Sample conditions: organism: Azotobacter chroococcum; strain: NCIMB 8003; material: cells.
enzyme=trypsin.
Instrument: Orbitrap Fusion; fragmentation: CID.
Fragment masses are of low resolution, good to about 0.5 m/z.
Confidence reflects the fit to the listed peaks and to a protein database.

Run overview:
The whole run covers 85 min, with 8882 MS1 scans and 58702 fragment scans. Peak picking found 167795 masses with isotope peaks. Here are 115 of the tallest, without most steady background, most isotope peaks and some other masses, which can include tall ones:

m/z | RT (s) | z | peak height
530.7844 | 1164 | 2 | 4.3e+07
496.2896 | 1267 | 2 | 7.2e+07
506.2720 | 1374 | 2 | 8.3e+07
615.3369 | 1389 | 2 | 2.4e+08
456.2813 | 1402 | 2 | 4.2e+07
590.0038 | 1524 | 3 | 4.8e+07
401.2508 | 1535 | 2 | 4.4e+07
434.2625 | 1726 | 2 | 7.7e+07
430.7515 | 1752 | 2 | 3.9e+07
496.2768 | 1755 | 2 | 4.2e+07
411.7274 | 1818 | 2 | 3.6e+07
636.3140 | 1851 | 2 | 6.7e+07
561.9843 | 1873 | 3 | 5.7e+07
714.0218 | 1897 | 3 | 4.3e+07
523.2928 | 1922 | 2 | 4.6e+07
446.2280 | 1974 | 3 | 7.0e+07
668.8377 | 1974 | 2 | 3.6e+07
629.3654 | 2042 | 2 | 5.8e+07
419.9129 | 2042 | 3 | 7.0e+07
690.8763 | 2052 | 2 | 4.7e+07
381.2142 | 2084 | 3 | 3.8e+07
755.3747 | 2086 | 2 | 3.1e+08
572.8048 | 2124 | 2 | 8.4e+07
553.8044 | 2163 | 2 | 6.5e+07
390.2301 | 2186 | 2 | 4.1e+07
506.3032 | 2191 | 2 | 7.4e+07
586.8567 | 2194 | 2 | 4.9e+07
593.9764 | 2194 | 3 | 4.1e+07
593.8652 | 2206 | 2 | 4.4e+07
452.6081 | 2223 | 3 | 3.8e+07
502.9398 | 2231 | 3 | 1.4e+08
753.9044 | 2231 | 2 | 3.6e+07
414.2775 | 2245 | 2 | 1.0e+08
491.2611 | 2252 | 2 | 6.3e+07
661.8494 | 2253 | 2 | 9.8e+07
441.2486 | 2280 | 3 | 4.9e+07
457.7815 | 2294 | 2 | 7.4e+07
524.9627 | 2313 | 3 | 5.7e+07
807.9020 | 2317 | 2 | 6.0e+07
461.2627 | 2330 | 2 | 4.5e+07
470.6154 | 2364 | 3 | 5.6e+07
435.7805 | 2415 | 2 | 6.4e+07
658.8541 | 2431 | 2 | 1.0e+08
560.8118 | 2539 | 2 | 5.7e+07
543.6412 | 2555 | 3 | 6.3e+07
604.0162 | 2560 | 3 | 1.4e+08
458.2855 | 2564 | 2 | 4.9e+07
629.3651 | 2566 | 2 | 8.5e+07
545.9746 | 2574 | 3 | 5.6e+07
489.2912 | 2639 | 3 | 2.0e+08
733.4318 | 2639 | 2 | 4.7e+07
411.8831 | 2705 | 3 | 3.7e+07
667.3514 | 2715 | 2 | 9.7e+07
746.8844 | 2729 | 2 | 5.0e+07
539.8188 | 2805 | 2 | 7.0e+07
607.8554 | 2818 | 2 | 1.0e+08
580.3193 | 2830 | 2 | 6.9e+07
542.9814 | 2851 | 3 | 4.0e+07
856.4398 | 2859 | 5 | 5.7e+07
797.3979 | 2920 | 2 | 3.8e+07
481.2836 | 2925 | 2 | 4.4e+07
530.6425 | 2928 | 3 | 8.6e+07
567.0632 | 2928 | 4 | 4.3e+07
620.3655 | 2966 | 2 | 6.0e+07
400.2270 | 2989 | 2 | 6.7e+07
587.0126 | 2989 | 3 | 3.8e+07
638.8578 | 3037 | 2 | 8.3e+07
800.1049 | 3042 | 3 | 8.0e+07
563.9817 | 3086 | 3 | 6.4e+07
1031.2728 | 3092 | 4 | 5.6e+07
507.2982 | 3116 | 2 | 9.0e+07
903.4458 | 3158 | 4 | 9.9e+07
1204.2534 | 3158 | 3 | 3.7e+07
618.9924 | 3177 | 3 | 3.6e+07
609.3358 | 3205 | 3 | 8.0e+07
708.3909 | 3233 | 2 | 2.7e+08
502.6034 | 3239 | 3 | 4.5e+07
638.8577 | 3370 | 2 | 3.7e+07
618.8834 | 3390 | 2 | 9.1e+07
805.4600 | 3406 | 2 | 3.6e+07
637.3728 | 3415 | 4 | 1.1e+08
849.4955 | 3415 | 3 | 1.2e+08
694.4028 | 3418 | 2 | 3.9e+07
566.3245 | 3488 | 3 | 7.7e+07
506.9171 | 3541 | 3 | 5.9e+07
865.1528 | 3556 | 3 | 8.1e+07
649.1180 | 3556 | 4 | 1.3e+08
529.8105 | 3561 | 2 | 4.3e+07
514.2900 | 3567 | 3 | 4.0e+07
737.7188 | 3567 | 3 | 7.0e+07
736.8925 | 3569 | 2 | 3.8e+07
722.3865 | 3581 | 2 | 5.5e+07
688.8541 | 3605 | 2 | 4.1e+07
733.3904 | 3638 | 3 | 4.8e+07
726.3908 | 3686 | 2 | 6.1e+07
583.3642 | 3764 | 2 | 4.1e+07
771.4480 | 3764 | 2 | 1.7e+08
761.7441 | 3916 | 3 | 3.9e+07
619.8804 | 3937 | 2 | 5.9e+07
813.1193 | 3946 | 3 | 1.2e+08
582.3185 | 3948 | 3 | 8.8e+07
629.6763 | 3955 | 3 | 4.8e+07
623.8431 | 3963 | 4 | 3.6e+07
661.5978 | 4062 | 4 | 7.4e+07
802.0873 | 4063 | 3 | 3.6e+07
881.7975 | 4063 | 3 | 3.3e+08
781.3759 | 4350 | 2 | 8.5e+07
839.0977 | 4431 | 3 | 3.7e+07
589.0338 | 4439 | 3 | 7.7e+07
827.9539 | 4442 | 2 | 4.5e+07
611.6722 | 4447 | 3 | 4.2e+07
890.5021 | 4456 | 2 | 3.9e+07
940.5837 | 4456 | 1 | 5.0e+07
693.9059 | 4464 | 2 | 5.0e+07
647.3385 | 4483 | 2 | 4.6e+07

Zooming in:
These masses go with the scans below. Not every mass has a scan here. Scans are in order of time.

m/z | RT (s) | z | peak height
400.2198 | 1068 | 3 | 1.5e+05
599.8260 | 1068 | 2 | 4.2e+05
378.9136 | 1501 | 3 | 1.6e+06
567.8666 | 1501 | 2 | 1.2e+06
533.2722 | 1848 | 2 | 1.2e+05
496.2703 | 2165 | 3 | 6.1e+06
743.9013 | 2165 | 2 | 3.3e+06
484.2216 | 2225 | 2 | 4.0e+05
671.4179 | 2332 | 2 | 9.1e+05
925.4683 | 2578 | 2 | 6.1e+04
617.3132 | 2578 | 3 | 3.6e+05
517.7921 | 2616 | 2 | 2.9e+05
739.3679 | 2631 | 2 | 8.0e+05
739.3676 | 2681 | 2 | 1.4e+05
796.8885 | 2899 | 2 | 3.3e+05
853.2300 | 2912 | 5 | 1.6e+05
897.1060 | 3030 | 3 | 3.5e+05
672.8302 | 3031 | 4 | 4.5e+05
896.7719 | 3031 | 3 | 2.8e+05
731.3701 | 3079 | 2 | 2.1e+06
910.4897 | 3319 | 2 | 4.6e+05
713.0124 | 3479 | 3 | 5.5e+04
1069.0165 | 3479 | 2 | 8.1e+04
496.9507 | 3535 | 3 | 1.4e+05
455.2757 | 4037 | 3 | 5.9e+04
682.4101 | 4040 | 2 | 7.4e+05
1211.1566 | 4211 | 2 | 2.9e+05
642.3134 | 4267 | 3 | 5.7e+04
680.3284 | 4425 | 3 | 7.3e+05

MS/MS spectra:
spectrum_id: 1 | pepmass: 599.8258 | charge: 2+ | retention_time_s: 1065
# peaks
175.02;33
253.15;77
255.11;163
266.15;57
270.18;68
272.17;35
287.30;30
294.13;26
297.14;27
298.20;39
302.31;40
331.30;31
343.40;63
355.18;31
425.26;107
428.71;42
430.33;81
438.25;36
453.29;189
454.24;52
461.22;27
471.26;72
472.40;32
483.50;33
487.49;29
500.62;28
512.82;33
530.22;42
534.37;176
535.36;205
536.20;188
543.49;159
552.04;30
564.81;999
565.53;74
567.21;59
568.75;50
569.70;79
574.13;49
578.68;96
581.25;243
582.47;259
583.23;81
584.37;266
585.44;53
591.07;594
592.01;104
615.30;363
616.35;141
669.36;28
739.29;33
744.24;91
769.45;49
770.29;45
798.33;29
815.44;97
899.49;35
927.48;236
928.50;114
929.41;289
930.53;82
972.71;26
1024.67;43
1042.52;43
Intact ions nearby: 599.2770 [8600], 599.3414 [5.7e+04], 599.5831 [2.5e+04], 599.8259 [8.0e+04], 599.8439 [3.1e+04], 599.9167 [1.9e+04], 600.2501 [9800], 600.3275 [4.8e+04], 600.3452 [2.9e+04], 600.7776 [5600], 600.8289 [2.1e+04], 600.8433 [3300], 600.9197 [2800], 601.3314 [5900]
Leading candidate: LRNAEGQSAPR (confidence 99%)
Fragment ions:
mz,ion
591.07,prec-H2O(2+)
615.30,y6
929.41,y9
584.37,b5
927.48,b9
534.37,y10-H2O(2+)
255.11,y2-NH3
543.49,y10(2+)
616.35,y6+i
928.50,b9+i
815.44,y8
744.24,y7
930.53,y9+i
430.33,y4
253.15,b2-NH3
270.18,b2
567.21,b5-NH3
585.44,b5+i
769.45,b7
1024.67,b10
438.25,b4-NH3
272.17,y2
899.49,a9
175.02,y1
798.33,y8-NH3

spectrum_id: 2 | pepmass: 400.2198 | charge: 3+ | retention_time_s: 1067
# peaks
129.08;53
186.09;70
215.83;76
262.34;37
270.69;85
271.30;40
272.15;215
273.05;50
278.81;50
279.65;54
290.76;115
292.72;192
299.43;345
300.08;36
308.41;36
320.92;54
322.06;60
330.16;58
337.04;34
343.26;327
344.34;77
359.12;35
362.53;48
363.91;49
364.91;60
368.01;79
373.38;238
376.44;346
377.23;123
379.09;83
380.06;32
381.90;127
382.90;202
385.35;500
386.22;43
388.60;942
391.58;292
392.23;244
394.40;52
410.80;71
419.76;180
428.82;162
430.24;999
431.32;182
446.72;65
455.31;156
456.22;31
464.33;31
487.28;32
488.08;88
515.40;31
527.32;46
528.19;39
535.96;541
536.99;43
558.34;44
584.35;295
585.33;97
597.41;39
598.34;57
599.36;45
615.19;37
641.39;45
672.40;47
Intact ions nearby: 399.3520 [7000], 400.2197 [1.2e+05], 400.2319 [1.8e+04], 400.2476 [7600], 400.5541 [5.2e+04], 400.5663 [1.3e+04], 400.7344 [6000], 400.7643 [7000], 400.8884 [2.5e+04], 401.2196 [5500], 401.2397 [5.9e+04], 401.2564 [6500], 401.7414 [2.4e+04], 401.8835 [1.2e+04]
Same neutral mass as scan 1, at another charge and at about the same time. Shared peaks include scan 1's b5, y2 and y4.
Leading candidate: LRNAEGQSAPR (confidence 99%)
Fragment ions:
mz,ion
430.24,y4
385.35,b7(2+)
376.44,b7-H2O(2+)
343.26,y3
584.35,b5
272.15,y2
292.72,b5(2+)
431.32,y4+i
419.76,b8-H2O(2+)
428.82,b8(2+)
455.31,b4
585.33,b5+i
270.69,y5-H2O(2+)
279.65,y5(2+)
641.39,b6
558.34,y5
456.22,b4+i
464.33,b9(2+)

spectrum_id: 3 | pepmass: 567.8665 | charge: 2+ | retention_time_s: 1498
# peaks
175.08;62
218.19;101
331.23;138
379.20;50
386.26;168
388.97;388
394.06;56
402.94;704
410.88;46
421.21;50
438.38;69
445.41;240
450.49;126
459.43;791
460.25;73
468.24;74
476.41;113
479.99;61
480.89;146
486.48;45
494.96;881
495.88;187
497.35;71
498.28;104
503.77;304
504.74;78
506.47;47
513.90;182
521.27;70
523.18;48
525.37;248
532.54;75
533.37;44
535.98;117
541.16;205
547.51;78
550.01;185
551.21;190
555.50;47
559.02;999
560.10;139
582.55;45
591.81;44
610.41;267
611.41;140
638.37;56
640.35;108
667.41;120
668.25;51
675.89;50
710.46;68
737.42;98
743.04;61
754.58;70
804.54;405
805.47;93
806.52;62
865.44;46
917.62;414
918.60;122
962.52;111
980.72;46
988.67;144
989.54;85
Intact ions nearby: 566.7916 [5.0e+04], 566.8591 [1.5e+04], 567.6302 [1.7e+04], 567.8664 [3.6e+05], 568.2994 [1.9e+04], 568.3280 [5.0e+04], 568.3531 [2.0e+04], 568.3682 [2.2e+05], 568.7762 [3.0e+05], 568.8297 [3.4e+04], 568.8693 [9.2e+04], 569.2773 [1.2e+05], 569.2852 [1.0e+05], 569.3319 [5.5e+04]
Leading candidate: IRQVIGHLAK (confidence 99%)
Fragment ions:
mz,ion
559.02,prec-H2O(2+)
494.96,b9(2+)
459.43,b8(2+)
402.94,b7(2+)
917.62,b8
804.54,b7
610.41,b5
525.37,y5
988.67,b9
611.41,b5+i
331.23,y3
918.60,b8+i
667.41,b6
218.19,y2
737.42,y7
805.47,b7+i
989.54,b9+i
468.24,y4
497.35,b4
638.37,y6
668.25,b6+i

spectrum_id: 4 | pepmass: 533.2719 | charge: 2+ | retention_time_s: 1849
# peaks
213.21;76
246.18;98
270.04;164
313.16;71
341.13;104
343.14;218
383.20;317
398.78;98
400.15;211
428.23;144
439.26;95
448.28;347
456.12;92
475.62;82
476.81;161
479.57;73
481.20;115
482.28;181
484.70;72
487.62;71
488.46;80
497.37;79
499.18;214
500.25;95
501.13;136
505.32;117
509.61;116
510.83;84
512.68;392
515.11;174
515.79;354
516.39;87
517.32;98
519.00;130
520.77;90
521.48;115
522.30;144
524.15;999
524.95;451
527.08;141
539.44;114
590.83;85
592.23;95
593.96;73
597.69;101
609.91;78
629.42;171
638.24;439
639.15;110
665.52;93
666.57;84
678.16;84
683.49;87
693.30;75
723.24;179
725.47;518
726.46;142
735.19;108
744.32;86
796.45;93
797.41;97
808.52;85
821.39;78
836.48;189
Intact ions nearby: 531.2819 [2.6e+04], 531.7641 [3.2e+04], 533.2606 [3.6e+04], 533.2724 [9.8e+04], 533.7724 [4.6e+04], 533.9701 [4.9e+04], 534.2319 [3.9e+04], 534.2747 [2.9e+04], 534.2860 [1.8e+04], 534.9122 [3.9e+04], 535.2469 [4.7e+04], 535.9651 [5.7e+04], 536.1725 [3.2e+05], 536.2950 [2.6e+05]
Leading candidate: GPDAWGVHAR (confidence 99%)
Fragment ions:
mz,ion
524.15,prec-H2O(2+)
725.47,y6
383.20,y3
482.28,y4
270.04,b3
726.46,y6+i
527.08,b5
539.44,y5
341.13,b4
246.18,y2
398.78,y7(2+)
796.45,y7
683.49,b7
313.16,a4

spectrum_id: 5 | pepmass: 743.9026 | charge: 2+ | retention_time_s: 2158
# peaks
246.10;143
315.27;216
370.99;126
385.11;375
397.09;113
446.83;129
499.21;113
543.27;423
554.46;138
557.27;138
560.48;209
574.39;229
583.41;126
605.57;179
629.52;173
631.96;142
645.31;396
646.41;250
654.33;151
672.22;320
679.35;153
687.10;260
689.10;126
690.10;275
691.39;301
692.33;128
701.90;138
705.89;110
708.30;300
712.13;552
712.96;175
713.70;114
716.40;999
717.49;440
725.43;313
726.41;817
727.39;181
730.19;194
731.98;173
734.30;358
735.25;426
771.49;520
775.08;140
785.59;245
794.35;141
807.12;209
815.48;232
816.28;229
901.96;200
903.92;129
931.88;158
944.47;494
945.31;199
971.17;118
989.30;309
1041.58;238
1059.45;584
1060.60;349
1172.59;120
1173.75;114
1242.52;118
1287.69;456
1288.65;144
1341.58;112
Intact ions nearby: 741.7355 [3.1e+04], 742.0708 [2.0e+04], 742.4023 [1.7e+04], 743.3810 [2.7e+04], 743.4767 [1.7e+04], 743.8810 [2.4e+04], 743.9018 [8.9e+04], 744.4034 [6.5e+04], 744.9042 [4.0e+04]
Leading candidate: AKDLDEVAAQEAVK (confidence 99%)
Fragment ions:
mz,ion
716.40,y7
1059.45,y10
771.49,b7
944.47,y9
1287.69,y12
717.49,y7+i
735.25,prec-H2O(2+)
543.27,b5
645.31,y6
1060.60,y10+i
672.22,b6
708.30,y13(2+)
1041.58,b10
815.48,y8
574.39,y5
315.27,b3
945.31,y9+i
654.33,b6-H2O
1288.65,y12+i
246.10,y2
557.27,y5-NH3
1172.59,y11

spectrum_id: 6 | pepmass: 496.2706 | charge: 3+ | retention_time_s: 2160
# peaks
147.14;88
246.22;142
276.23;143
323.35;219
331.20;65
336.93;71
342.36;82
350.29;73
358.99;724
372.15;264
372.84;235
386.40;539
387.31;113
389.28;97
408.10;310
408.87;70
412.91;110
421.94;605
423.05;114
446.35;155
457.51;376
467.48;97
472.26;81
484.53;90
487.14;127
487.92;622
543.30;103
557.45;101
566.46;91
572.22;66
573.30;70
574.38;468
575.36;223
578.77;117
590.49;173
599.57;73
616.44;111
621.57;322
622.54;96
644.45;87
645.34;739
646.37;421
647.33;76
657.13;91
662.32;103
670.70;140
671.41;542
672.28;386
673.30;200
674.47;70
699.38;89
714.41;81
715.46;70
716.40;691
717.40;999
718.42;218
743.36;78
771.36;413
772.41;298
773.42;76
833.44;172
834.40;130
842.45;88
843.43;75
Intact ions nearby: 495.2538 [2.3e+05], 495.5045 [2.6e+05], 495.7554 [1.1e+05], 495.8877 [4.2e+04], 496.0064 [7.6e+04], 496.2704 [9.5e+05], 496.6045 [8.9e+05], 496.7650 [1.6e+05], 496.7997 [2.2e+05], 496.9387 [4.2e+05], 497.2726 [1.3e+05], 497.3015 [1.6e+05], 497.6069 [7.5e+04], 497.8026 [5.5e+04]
Same neutral mass as scan 5, in a different charge state and at about the same time. Shared peaks include that scan's b5, b7, y2, y5, y6 and y7.
Leading candidate: AKDLDEVAAQEAVK (confidence 99%)
Fragment ions:
mz,ion
645.34,y6
358.99,y7(2+)
716.40,y7
421.94,b8(2+)
386.40,b7(2+)
574.38,y5
771.36,b7
457.51,b9(2+)
621.57,b12(2+)
408.10,y8(2+)
575.36,y5+i
323.35,y6(2+)
446.35,y4
246.22,y2
670.70,b13(2+)
412.91,b8-H2O(2+)
543.30,b5
699.38,y7-NH3 or y13-H2O(2+)
147.14,y1
842.45,b8
644.45,y12(2+)
336.93,b6(2+)

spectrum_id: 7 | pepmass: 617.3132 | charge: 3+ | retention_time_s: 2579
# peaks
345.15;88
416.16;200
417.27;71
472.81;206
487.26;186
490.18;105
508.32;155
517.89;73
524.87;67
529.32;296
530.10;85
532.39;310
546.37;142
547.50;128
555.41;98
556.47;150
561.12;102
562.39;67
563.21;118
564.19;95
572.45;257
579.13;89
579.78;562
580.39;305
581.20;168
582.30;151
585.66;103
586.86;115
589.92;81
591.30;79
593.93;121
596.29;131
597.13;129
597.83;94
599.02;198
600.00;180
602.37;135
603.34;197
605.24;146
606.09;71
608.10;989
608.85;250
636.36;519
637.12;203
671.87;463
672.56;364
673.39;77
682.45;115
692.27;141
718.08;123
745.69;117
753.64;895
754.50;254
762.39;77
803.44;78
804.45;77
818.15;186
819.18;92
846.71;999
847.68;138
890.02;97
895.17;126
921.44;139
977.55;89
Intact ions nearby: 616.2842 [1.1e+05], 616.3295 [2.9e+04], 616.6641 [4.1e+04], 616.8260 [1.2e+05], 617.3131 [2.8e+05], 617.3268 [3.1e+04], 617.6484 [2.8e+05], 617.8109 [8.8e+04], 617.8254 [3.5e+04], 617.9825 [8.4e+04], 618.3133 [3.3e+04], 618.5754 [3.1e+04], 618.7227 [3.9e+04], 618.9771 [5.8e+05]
Leading candidate: ASGEYALTIDRADAPSGR (confidence 99%)
Fragment ions:
mz,ion
846.71,y16(2+)
753.64,y14(2+)
579.78,y11(2+)
636.36,y12(2+)
671.87,y13(2+)
529.32,y10(2+)
472.81,y9(2+)
416.16,y4
487.26,y5
818.15,y15(2+)
508.32,b5
692.27,b7
602.37,y6
718.08,b14(2+)
682.45,b13(2+)
490.18,b5-H2O
890.02,y17(2+)
579.13,b6
345.15,b4
417.27,y4+i

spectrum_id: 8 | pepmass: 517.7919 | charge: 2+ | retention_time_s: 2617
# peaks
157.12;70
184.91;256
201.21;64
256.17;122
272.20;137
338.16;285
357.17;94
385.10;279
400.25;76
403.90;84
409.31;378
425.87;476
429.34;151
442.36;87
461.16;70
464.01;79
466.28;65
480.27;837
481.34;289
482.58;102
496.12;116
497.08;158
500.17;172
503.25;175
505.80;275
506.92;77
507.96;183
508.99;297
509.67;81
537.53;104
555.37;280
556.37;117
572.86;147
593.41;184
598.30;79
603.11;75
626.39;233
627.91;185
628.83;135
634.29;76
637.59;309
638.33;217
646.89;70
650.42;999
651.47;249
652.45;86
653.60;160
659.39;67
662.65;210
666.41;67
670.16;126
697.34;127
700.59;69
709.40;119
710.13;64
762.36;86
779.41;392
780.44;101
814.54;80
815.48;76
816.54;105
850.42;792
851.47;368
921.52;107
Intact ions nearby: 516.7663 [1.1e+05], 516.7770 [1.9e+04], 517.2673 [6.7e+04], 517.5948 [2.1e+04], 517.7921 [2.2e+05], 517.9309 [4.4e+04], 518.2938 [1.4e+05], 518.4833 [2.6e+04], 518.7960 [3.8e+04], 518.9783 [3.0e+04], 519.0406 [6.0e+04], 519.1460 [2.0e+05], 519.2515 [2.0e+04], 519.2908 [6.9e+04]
Leading candidate: LAAEGLAAYR (confidence 99%)
Fragment ions:
mz,ion
650.42,y6
480.27,y4
850.42,y8
425.87,y8(2+)
779.41,y7
409.31,y3
851.47,y8+i
508.99,prec-H2O(2+)
481.34,y4+i
338.16,y2
555.37,b6
385.10,b4
651.47,y6+i
626.39,b7
593.41,y5
697.34,b8
256.17,b3
556.37,b6+i
921.52,y9
780.44,y7+i
357.17,a4
442.36,b5
762.36,y7-NH3
598.30,a7
461.16,y9(2+)

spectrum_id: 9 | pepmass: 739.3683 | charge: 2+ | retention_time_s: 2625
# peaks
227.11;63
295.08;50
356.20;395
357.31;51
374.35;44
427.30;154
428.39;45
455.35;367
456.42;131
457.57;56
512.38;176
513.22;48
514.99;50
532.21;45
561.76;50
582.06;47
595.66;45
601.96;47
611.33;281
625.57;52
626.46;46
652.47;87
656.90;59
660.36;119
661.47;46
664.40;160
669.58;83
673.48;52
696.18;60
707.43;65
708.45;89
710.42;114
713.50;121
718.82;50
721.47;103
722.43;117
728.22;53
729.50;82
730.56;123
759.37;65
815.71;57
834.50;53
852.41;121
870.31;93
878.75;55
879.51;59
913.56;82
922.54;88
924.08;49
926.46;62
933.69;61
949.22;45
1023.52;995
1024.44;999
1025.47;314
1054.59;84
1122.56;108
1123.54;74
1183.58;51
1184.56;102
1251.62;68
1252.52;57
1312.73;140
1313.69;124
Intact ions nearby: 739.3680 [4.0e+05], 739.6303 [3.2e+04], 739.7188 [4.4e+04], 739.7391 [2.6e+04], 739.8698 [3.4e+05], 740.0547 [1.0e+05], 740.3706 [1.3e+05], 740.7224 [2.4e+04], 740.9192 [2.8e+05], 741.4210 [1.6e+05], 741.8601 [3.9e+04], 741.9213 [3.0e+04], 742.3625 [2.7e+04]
Leading candidate: LIEVPTDKSAEEM(ox) (confidence 99%)
Fragment ions:
mz,ion
1023.52,y9
356.20,b3
455.35,b4
512.38,y9(2+)
427.30,a4
1312.73,b12
456.42,b4+i
1313.69,b12+i
730.56,prec-H2O(2+)
710.42,y6
1122.56,y10
1054.59,b10
1123.54,y10+i
1251.62,y11
227.11,b2
926.46,y8
879.51,b8-NH3
656.90,b12(2+)
1252.52,y11+i
1183.58,b11
357.31,b3+i
295.08,y2
561.76,y10(2+)

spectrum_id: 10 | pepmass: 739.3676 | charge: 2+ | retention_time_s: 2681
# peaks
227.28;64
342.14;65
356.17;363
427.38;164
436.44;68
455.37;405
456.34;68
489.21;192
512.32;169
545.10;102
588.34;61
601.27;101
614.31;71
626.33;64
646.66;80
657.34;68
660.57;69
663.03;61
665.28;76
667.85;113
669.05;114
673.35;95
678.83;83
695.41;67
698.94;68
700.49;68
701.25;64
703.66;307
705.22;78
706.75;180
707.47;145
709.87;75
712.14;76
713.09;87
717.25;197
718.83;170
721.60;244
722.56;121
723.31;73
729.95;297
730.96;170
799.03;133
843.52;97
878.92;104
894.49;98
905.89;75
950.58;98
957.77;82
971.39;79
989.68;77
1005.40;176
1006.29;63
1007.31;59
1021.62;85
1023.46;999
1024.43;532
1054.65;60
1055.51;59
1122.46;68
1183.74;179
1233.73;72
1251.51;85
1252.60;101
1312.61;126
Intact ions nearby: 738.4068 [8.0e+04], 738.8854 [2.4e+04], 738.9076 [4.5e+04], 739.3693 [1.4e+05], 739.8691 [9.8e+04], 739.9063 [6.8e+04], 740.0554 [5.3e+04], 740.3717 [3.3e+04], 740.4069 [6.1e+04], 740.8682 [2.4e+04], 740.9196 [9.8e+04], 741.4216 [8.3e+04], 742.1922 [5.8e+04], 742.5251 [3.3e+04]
Same precursor as scan 9. The peaks in common include that scan's b4, b10, b11, b12, y9, y9(2+), y10 and y11.
Leading candidate: LIEVPTDKSAEEM(ox) (confidence 99%)
Fragment ions:
mz,ion
1023.46,y9
1024.43,y9+i
455.37,b4
356.17,b3
1183.74,b11
1005.40,y9-H2O
512.32,y9(2+)
427.38,a4
1312.61,b12
1251.51,y11
1233.73,y11-H2O
456.34,b4+i
1122.46,y10
626.33,y11(2+)
227.28,b2
1006.29,y9-H2O+i
1054.65,b10

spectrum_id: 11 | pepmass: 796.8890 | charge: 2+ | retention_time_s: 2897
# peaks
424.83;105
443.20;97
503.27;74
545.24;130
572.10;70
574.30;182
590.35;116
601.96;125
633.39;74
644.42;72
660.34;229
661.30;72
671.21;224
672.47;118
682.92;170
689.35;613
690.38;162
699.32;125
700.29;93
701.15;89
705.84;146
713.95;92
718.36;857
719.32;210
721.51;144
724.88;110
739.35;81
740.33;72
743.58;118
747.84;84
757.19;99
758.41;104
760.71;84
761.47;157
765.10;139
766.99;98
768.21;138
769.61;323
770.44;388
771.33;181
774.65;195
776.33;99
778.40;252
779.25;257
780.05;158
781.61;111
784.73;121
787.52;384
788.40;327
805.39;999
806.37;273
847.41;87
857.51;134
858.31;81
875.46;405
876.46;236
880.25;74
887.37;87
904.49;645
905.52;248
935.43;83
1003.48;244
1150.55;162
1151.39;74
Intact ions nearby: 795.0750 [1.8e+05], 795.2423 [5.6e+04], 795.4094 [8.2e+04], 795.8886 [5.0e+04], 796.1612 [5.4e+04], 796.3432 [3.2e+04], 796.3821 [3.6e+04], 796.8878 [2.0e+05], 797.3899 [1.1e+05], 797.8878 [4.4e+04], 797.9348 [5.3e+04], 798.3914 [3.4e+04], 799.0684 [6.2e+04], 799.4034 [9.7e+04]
Leading candidate: DAGAQFVVSPGC(cam)TQR (confidence 90%)
Fragment ions:
mz,ion
805.39,y7
718.36,y6
904.49,y8
689.35,b7
875.46,b9
770.44,b8-H2O
787.52,prec-H2O(2+)
806.37,y7+i
905.52,y8+i
1003.48,y9
876.46,b9+i
719.32,y6+i
771.33,b8-H2O+i
1150.55,y10
690.38,b7+i
857.51,b9-H2O
590.35,b6
443.20,b5
858.31,b9-H2O+i
739.35,y14(2+)
1151.39,y10+i

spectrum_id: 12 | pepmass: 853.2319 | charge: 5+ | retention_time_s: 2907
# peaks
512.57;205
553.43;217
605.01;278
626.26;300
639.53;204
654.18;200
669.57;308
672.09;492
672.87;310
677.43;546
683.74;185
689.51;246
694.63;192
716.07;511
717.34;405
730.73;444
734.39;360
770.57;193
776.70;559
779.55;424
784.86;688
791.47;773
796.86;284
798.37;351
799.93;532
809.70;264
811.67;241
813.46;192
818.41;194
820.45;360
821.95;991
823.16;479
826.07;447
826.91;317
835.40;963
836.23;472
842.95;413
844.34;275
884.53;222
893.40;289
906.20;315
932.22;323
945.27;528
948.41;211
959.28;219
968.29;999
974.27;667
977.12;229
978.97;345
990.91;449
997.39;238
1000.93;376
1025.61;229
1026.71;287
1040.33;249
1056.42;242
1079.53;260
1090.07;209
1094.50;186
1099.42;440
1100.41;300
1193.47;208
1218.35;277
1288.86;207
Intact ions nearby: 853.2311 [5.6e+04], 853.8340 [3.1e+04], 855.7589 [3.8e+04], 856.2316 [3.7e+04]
Leading candidate: no peptide assigned

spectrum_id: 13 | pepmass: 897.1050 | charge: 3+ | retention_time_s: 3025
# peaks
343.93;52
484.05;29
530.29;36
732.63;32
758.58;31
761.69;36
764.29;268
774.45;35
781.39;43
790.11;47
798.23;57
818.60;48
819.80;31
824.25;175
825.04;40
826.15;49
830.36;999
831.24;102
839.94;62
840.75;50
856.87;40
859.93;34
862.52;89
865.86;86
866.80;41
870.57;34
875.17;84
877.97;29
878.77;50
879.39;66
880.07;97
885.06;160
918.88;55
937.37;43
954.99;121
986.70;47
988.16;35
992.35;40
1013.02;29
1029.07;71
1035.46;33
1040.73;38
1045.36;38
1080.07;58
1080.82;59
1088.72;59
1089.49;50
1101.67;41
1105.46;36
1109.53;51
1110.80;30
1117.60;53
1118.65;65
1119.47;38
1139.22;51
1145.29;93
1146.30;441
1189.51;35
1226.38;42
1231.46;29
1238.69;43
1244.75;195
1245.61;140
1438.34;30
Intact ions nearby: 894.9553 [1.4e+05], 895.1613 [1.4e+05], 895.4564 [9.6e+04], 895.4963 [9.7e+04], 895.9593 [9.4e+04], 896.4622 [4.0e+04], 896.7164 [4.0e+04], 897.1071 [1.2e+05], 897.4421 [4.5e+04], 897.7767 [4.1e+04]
Leading candidate: AEPTPDGIAIEGGPIGGGEVYSHGDHR isolated at M+1 (confidence 90%)
Fragment ions:
mz,ion
830.36,y25(3+)
764.29,y23(3+)
1244.75,y25(2+)
824.25,y25-H2O(3+) or a9
1145.29,y23(2+)
862.52,y17(2+)
918.88,y18(2+)
781.39,b8
859.93,b19(2+)

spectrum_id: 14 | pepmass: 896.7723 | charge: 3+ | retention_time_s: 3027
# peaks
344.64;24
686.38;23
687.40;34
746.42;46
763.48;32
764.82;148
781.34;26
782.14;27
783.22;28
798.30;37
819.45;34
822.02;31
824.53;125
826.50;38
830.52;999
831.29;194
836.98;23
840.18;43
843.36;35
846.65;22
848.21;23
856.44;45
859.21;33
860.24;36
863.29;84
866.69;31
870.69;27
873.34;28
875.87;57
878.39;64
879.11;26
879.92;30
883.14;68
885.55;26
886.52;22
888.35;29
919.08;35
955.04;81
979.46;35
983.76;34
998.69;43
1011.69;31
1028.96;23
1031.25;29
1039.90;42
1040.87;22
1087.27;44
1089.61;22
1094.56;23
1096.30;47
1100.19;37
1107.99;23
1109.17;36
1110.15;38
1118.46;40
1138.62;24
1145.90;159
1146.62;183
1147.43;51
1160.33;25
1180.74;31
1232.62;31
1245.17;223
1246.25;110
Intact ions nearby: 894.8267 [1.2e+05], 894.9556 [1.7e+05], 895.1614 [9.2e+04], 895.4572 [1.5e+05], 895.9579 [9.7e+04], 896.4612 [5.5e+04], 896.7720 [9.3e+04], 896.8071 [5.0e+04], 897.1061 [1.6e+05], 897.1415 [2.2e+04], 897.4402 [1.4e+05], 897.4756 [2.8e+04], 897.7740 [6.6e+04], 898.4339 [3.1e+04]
Leading candidate: AEPTPDGIAIEGGPIGGGEVYSHGDHR (confidence 60%)
Fragment ions:
mz,ion
830.52,y25(3+)
1145.90,y23(2+)
919.08,y18(2+)
781.34,b8
1094.56,b11

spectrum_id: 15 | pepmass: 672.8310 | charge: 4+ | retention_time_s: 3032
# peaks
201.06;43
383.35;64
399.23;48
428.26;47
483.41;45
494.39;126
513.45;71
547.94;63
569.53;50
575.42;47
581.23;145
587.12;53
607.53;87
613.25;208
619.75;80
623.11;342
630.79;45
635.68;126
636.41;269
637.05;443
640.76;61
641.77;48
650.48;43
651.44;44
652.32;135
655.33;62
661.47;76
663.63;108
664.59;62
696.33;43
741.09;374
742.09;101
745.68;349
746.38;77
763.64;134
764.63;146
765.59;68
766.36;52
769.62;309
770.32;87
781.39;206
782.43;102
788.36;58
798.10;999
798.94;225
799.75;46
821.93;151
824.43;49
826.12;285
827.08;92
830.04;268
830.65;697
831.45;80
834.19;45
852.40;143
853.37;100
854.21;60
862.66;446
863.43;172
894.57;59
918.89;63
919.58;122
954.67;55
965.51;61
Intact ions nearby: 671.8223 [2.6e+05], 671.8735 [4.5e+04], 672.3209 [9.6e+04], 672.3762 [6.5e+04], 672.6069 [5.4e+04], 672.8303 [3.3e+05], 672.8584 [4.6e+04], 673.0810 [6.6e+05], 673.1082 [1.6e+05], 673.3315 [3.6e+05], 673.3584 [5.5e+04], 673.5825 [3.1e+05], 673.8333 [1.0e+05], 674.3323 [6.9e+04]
Leading candidate: AEPTPDGIAIEGGPIGGGEVYSHGDHR (confidence 90%)
Fragment ions:
mz,ion
798.10,y16(2+)
862.66,y17(2+)
637.05,y19(3+)
741.09,y14(2+)
769.62,y15(2+)
613.25,y18(3+)
781.39,b8
852.40,b9
494.39,y14(3+)
635.68,y12(2+)
782.43,b8+i
853.37,b9+i
918.89,y18(2+)
965.51,b10
954.67,y19(2+)
399.23,b4
201.06,b2

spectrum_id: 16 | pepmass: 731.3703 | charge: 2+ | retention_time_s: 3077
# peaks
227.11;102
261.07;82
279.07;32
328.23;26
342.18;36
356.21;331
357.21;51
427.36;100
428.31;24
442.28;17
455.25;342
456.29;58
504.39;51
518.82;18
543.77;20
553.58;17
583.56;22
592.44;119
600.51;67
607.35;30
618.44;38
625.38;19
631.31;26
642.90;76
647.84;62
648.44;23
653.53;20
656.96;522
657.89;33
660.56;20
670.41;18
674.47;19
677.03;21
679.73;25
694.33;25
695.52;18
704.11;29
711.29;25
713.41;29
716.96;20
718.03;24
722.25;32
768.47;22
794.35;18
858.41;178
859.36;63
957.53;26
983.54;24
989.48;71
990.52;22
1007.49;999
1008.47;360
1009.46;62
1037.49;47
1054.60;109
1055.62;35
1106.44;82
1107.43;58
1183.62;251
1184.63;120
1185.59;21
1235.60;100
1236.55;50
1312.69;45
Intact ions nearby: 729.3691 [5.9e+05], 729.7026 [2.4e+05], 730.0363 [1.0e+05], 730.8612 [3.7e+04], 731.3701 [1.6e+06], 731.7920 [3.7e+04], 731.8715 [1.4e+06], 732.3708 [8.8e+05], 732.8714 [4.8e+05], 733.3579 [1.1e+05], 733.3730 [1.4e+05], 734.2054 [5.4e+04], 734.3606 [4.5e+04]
Compared with scan 10, this peptide measures about 15.99 Da lighter. Recurring here: scan 10's b2, b3, b4, b10, b11 and b12. Moved by the same mass, divided by the ion's charge: that scan's y9 to 1007.49, y9(2+) to 504.39, y10 to 1106.44, y11 to 1235.60, y11(2+) to 618.44.
Leading candidate: LIEVPTDKSAEEM (confidence 99%)
Fragment ions:
mz,ion
1007.49,y9
656.96,b12(2+)
1008.47,y9+i
455.25,b4
356.21,b3
1183.62,b11
1184.63,b11+i
592.44,b11(2+)
1054.60,b10
227.11,b2
427.36,a4
1235.60,y11
261.07,y2-H2O
1106.44,y10
989.48,y9-H2O
456.29,b4+i
1107.43,y10+i
357.21,b3+i
504.39,y9(2+)
1236.55,y11+i
1037.49,b10-NH3
1312.69,b12
618.44,y11(2+)
1055.62,b10+i
279.07,y2
328.23,a3
694.33,y6
983.54,b9
990.52,y9-H2O+i
768.47,b7
653.53,b6

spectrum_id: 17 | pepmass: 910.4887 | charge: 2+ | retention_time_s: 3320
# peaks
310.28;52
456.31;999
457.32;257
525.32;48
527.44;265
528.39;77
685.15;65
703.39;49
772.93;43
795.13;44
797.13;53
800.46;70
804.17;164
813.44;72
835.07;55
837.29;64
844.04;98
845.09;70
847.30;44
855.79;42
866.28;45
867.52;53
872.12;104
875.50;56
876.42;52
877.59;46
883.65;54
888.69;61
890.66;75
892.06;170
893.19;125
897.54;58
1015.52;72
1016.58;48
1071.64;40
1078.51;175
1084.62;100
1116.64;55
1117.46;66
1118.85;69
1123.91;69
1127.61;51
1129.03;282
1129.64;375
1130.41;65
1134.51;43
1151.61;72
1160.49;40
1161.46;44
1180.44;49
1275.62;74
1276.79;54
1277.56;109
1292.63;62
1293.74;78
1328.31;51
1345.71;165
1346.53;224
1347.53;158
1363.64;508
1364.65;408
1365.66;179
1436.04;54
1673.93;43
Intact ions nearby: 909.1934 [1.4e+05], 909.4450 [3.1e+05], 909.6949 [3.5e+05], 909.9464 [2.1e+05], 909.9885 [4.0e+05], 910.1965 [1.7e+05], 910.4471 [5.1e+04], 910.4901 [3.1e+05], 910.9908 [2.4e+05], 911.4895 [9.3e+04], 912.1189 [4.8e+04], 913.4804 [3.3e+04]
Leading candidate: IVTAASC(cam)TTNC(cam)LAPLVK isolated at M+1 (confidence 90%); else IVTAASC(cam)TTN(deam)C(cam)LAPLVK (confidence 10%)
The extra dalton could be deamidation or an isotope peak.
Fragment ions (best match):
mz,ion
456.31,y4 or b5
1363.64,y12
1364.65,y12+i
527.44,y5
1346.53,b13-NH3
1345.71,b13-H2O or y12-H2O
804.17,y15(2+)
1347.53,b13-NH3+i
528.39,y5+i
1275.62,b12-NH3
1151.61,a11
1015.52,y9
800.46,y7
1292.63,b12
897.54,y8-NH3
1116.64,y10
1276.79,b12-NH3+i
703.39,b7
1016.58,y9+i
525.32,b6-H2O
1161.46,b11-H2O

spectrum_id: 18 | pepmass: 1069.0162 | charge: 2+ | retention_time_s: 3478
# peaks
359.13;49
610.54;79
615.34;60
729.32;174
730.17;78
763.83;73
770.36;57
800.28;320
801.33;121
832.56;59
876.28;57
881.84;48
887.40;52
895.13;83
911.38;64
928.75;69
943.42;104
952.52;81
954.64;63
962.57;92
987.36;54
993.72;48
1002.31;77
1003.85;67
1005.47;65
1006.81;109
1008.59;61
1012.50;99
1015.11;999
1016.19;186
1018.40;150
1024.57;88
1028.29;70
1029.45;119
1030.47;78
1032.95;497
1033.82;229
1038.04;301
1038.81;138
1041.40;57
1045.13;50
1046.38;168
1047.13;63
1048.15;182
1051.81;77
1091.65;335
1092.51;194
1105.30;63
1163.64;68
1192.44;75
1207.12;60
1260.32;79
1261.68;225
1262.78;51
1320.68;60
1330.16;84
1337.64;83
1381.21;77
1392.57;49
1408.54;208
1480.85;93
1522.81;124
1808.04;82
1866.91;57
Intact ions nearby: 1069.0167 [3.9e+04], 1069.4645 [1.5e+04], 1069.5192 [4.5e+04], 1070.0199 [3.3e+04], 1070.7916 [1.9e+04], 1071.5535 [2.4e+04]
Leading candidate: SNQDGINFAVYQAPEGSPSR (confidence 90%)
Fragment ions:
mz,ion
1091.65,y10
800.28,y8
1261.68,y12
1408.54,b13 or y13
1092.51,y10+i
729.32,b7 or y7
1046.38,b10
1018.40,a10
1522.81,y14
801.33,y8+i
1029.45,b10-NH3
1337.64,b12
1808.04,y17
1030.47,b10-NH3+i
1192.44,b11-NH3
1028.29,b10-H2O
911.38,y9-NH3
1320.68,b12-NH3
876.28,b8
1262.78,y12+i
359.13,y3

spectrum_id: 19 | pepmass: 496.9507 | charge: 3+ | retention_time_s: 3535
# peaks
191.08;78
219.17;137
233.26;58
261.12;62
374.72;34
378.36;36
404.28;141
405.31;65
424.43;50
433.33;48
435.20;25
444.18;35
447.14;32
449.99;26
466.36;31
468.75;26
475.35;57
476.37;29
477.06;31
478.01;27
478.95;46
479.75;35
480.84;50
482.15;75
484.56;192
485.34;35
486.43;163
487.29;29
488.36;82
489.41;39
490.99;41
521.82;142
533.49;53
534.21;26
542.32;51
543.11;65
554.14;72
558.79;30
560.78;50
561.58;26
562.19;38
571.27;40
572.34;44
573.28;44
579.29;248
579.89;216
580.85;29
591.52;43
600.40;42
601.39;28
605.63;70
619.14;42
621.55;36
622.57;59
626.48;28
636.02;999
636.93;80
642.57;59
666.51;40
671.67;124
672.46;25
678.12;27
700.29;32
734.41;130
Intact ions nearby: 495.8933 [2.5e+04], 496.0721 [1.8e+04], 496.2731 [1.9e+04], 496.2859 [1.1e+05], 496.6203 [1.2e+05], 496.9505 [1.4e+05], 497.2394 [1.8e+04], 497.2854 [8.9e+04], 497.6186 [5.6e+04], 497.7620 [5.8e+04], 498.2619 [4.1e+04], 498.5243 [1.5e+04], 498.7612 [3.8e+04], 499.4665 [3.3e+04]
Leading candidate: FAIDASELPTLRR (confidence 99%)
Fragment ions:
mz,ion
636.02,y11(2+)
579.29,y10(2+)
486.43,y8(2+)
521.82,y9(2+)
219.17,b2
734.41,b7
671.67,y12(2+)
642.57,y5

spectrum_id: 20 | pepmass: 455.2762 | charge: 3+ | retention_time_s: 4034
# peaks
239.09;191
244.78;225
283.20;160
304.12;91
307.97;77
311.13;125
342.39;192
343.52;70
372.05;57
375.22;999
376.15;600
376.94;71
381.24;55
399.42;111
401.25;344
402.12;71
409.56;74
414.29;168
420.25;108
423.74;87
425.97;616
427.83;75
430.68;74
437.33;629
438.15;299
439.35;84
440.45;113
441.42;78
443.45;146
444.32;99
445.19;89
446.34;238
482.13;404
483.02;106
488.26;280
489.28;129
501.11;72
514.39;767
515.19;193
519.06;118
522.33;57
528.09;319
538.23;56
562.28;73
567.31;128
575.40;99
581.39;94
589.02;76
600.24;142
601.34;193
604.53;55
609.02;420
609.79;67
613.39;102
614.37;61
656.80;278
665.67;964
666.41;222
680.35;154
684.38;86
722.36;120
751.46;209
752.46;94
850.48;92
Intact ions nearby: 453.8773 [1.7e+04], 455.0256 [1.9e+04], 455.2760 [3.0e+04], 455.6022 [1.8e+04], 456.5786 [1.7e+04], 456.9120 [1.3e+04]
Leading candidate: VGEAPIIAVIEPR (confidence 98%)
Fragment ions:
mz,ion
514.39,y4
425.97,b9(2+)
482.13,b10(2+)
401.25,y3
751.46,b8
680.35,b7
567.31,b6
399.42,y7(2+)
613.39,y5
752.46,b8+i
850.48,b9
684.38,y6
402.12,y3+i
604.53,y11(2+)

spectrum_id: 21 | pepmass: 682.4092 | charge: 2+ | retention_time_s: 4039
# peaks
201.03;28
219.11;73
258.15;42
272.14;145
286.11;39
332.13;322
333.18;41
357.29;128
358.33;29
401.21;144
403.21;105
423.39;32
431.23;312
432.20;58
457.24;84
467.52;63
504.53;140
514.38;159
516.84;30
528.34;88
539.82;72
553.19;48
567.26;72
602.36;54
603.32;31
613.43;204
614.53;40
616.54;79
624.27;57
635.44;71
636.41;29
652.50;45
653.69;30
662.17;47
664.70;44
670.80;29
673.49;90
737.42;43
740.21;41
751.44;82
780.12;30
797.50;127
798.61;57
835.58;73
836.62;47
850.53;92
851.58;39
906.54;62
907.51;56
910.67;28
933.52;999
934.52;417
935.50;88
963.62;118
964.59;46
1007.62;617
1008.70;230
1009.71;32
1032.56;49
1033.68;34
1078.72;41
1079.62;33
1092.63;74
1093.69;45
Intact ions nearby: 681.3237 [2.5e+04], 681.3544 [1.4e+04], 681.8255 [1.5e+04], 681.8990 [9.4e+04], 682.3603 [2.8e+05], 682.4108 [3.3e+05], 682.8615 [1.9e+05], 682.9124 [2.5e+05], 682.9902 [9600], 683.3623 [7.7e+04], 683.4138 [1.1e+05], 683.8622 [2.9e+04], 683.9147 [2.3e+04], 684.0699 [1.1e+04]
Same neutral mass as scan 20, at another charge and at about the same time. The peaks in common include that scan's b6, b8, b9, y3, y4 and y5.
Leading candidate: VGEAPIIAVIEPR (confidence 99%)
Fragment ions:
mz,ion
1007.62,y9
1008.70,y9+i
613.43,y5
514.38,y4
272.14,y2
401.21,y3
504.53,y9(2+)
357.29,b4
797.50,y7
963.62,b10
850.53,b9
673.49,prec-H2O(2+)
751.44,b8
1092.63,b11
539.82,y10(2+)
567.26,b6
798.61,y7+i
964.59,b10+i
1093.69,b11+i
258.15,a3
1078.72,y10
614.53,y5+i
851.58,b9+i
286.11,b3
1079.62,y10+i
358.33,b4+i
910.67,y8

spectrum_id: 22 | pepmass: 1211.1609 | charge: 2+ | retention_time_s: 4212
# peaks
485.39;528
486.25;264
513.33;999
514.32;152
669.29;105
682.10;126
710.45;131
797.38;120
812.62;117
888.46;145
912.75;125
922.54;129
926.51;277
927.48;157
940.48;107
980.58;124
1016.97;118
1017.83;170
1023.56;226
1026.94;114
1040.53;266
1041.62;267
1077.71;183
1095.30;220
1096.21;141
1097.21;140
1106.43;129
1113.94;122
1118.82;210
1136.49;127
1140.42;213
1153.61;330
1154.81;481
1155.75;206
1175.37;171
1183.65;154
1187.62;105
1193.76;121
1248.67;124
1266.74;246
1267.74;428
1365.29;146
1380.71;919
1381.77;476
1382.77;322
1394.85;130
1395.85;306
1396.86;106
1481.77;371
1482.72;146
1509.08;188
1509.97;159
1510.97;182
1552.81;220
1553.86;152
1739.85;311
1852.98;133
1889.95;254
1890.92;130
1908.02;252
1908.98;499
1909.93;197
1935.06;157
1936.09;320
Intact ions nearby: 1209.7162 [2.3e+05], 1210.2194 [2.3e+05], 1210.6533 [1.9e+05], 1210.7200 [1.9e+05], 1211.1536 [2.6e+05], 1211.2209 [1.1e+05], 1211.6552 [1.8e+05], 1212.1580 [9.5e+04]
Leading candidate: LIDQVLGEATPEEVEQGVPIQR isolated at M+1 (confidence 95%)
Fragment ions:
mz,ion
513.33,y4
1380.71,y12
1154.81,y10
1381.77,y12+i
1481.77,y13
1395.85,b13
926.51,y8
1040.53,b10
1889.95,b18-H2O
1908.02,b18
1266.74,b12
1023.56,b10-NH3
1552.81,y14
1155.75,y10+i
927.48,y8+i
514.32,y4+i
1553.86,y14+i
1482.72,y13+i
922.54,b9-NH3
1248.67,b12-H2O
797.38,y7
1396.86,b13+i
669.29,y6

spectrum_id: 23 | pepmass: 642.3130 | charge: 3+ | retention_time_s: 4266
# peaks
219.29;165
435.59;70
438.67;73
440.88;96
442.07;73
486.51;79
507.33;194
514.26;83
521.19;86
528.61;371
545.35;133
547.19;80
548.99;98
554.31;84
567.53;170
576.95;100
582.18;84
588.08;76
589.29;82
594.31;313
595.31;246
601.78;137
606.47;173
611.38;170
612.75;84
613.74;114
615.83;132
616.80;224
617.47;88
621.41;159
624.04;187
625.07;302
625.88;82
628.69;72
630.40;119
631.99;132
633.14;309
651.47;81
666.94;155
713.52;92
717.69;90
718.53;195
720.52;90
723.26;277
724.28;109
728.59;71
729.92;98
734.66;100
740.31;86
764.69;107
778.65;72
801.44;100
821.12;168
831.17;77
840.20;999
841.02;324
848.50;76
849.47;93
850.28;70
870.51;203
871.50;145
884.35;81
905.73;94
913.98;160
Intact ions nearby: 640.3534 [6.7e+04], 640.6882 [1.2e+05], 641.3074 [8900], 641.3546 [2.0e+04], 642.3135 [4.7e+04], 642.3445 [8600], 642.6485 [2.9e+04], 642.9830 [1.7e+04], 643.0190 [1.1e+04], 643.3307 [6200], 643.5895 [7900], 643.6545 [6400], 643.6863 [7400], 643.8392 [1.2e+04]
Leading candidate: VFGDERGFFFESFNAR (confidence 90%)
Fragment ions:
mz,ion
840.20,y14(2+)
528.61,b9(2+)
594.31,y5
723.26,y6
870.51,y7
507.33,y4
611.38,y10(2+)
871.50,y7+i
601.78,b10(2+)
724.28,y6+i
435.59,y7(2+)

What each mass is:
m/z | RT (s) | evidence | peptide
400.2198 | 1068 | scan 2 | LRNAEGQSAPR
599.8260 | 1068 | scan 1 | LRNAEGQSAPR
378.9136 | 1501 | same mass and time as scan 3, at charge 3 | IRQVIGHLAK
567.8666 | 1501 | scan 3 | IRQVIGHLAK
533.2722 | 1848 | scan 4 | GPDAWGVHAR
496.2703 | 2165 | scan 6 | AKDLDEVAAQEAVK
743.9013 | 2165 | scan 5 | AKDLDEVAAQEAVK
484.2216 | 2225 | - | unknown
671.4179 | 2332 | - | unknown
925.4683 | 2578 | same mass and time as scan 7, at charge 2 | ASGEYALTIDRADAPSGR
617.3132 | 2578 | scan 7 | ASGEYALTIDRADAPSGR
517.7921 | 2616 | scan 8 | LAAEGLAAYR
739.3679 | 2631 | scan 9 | LIEVPTDKSAEEM(ox)
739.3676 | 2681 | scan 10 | LIEVPTDKSAEEM(ox)
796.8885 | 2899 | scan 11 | DAGAQFVVSPGC(cam)TQR
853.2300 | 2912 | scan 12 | unknown
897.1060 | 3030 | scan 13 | AEPTPDGIAIEGGPIGGGEVYSHGDHR isolated at M+1
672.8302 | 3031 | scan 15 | AEPTPDGIAIEGGPIGGGEVYSHGDHR
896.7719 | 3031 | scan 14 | AEPTPDGIAIEGGPIGGGEVYSHGDHR (uncertain)
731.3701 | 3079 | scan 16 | LIEVPTDKSAEEM
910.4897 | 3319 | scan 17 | IVTAASC(cam)TTNC(cam)LAPLVK isolated at M+1
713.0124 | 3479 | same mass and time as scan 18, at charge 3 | SNQDGINFAVYQAPEGSPSR
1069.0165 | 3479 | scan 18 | SNQDGINFAVYQAPEGSPSR
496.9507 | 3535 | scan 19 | FAIDASELPTLRR
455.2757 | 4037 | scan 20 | VGEAPIIAVIEPR
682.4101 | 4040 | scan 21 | VGEAPIIAVIEPR
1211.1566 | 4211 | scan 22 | LIDQVLGEATPEEVEQGVPIQR isolated at M+1
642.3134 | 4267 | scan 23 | VFGDERGFFFESFNAR
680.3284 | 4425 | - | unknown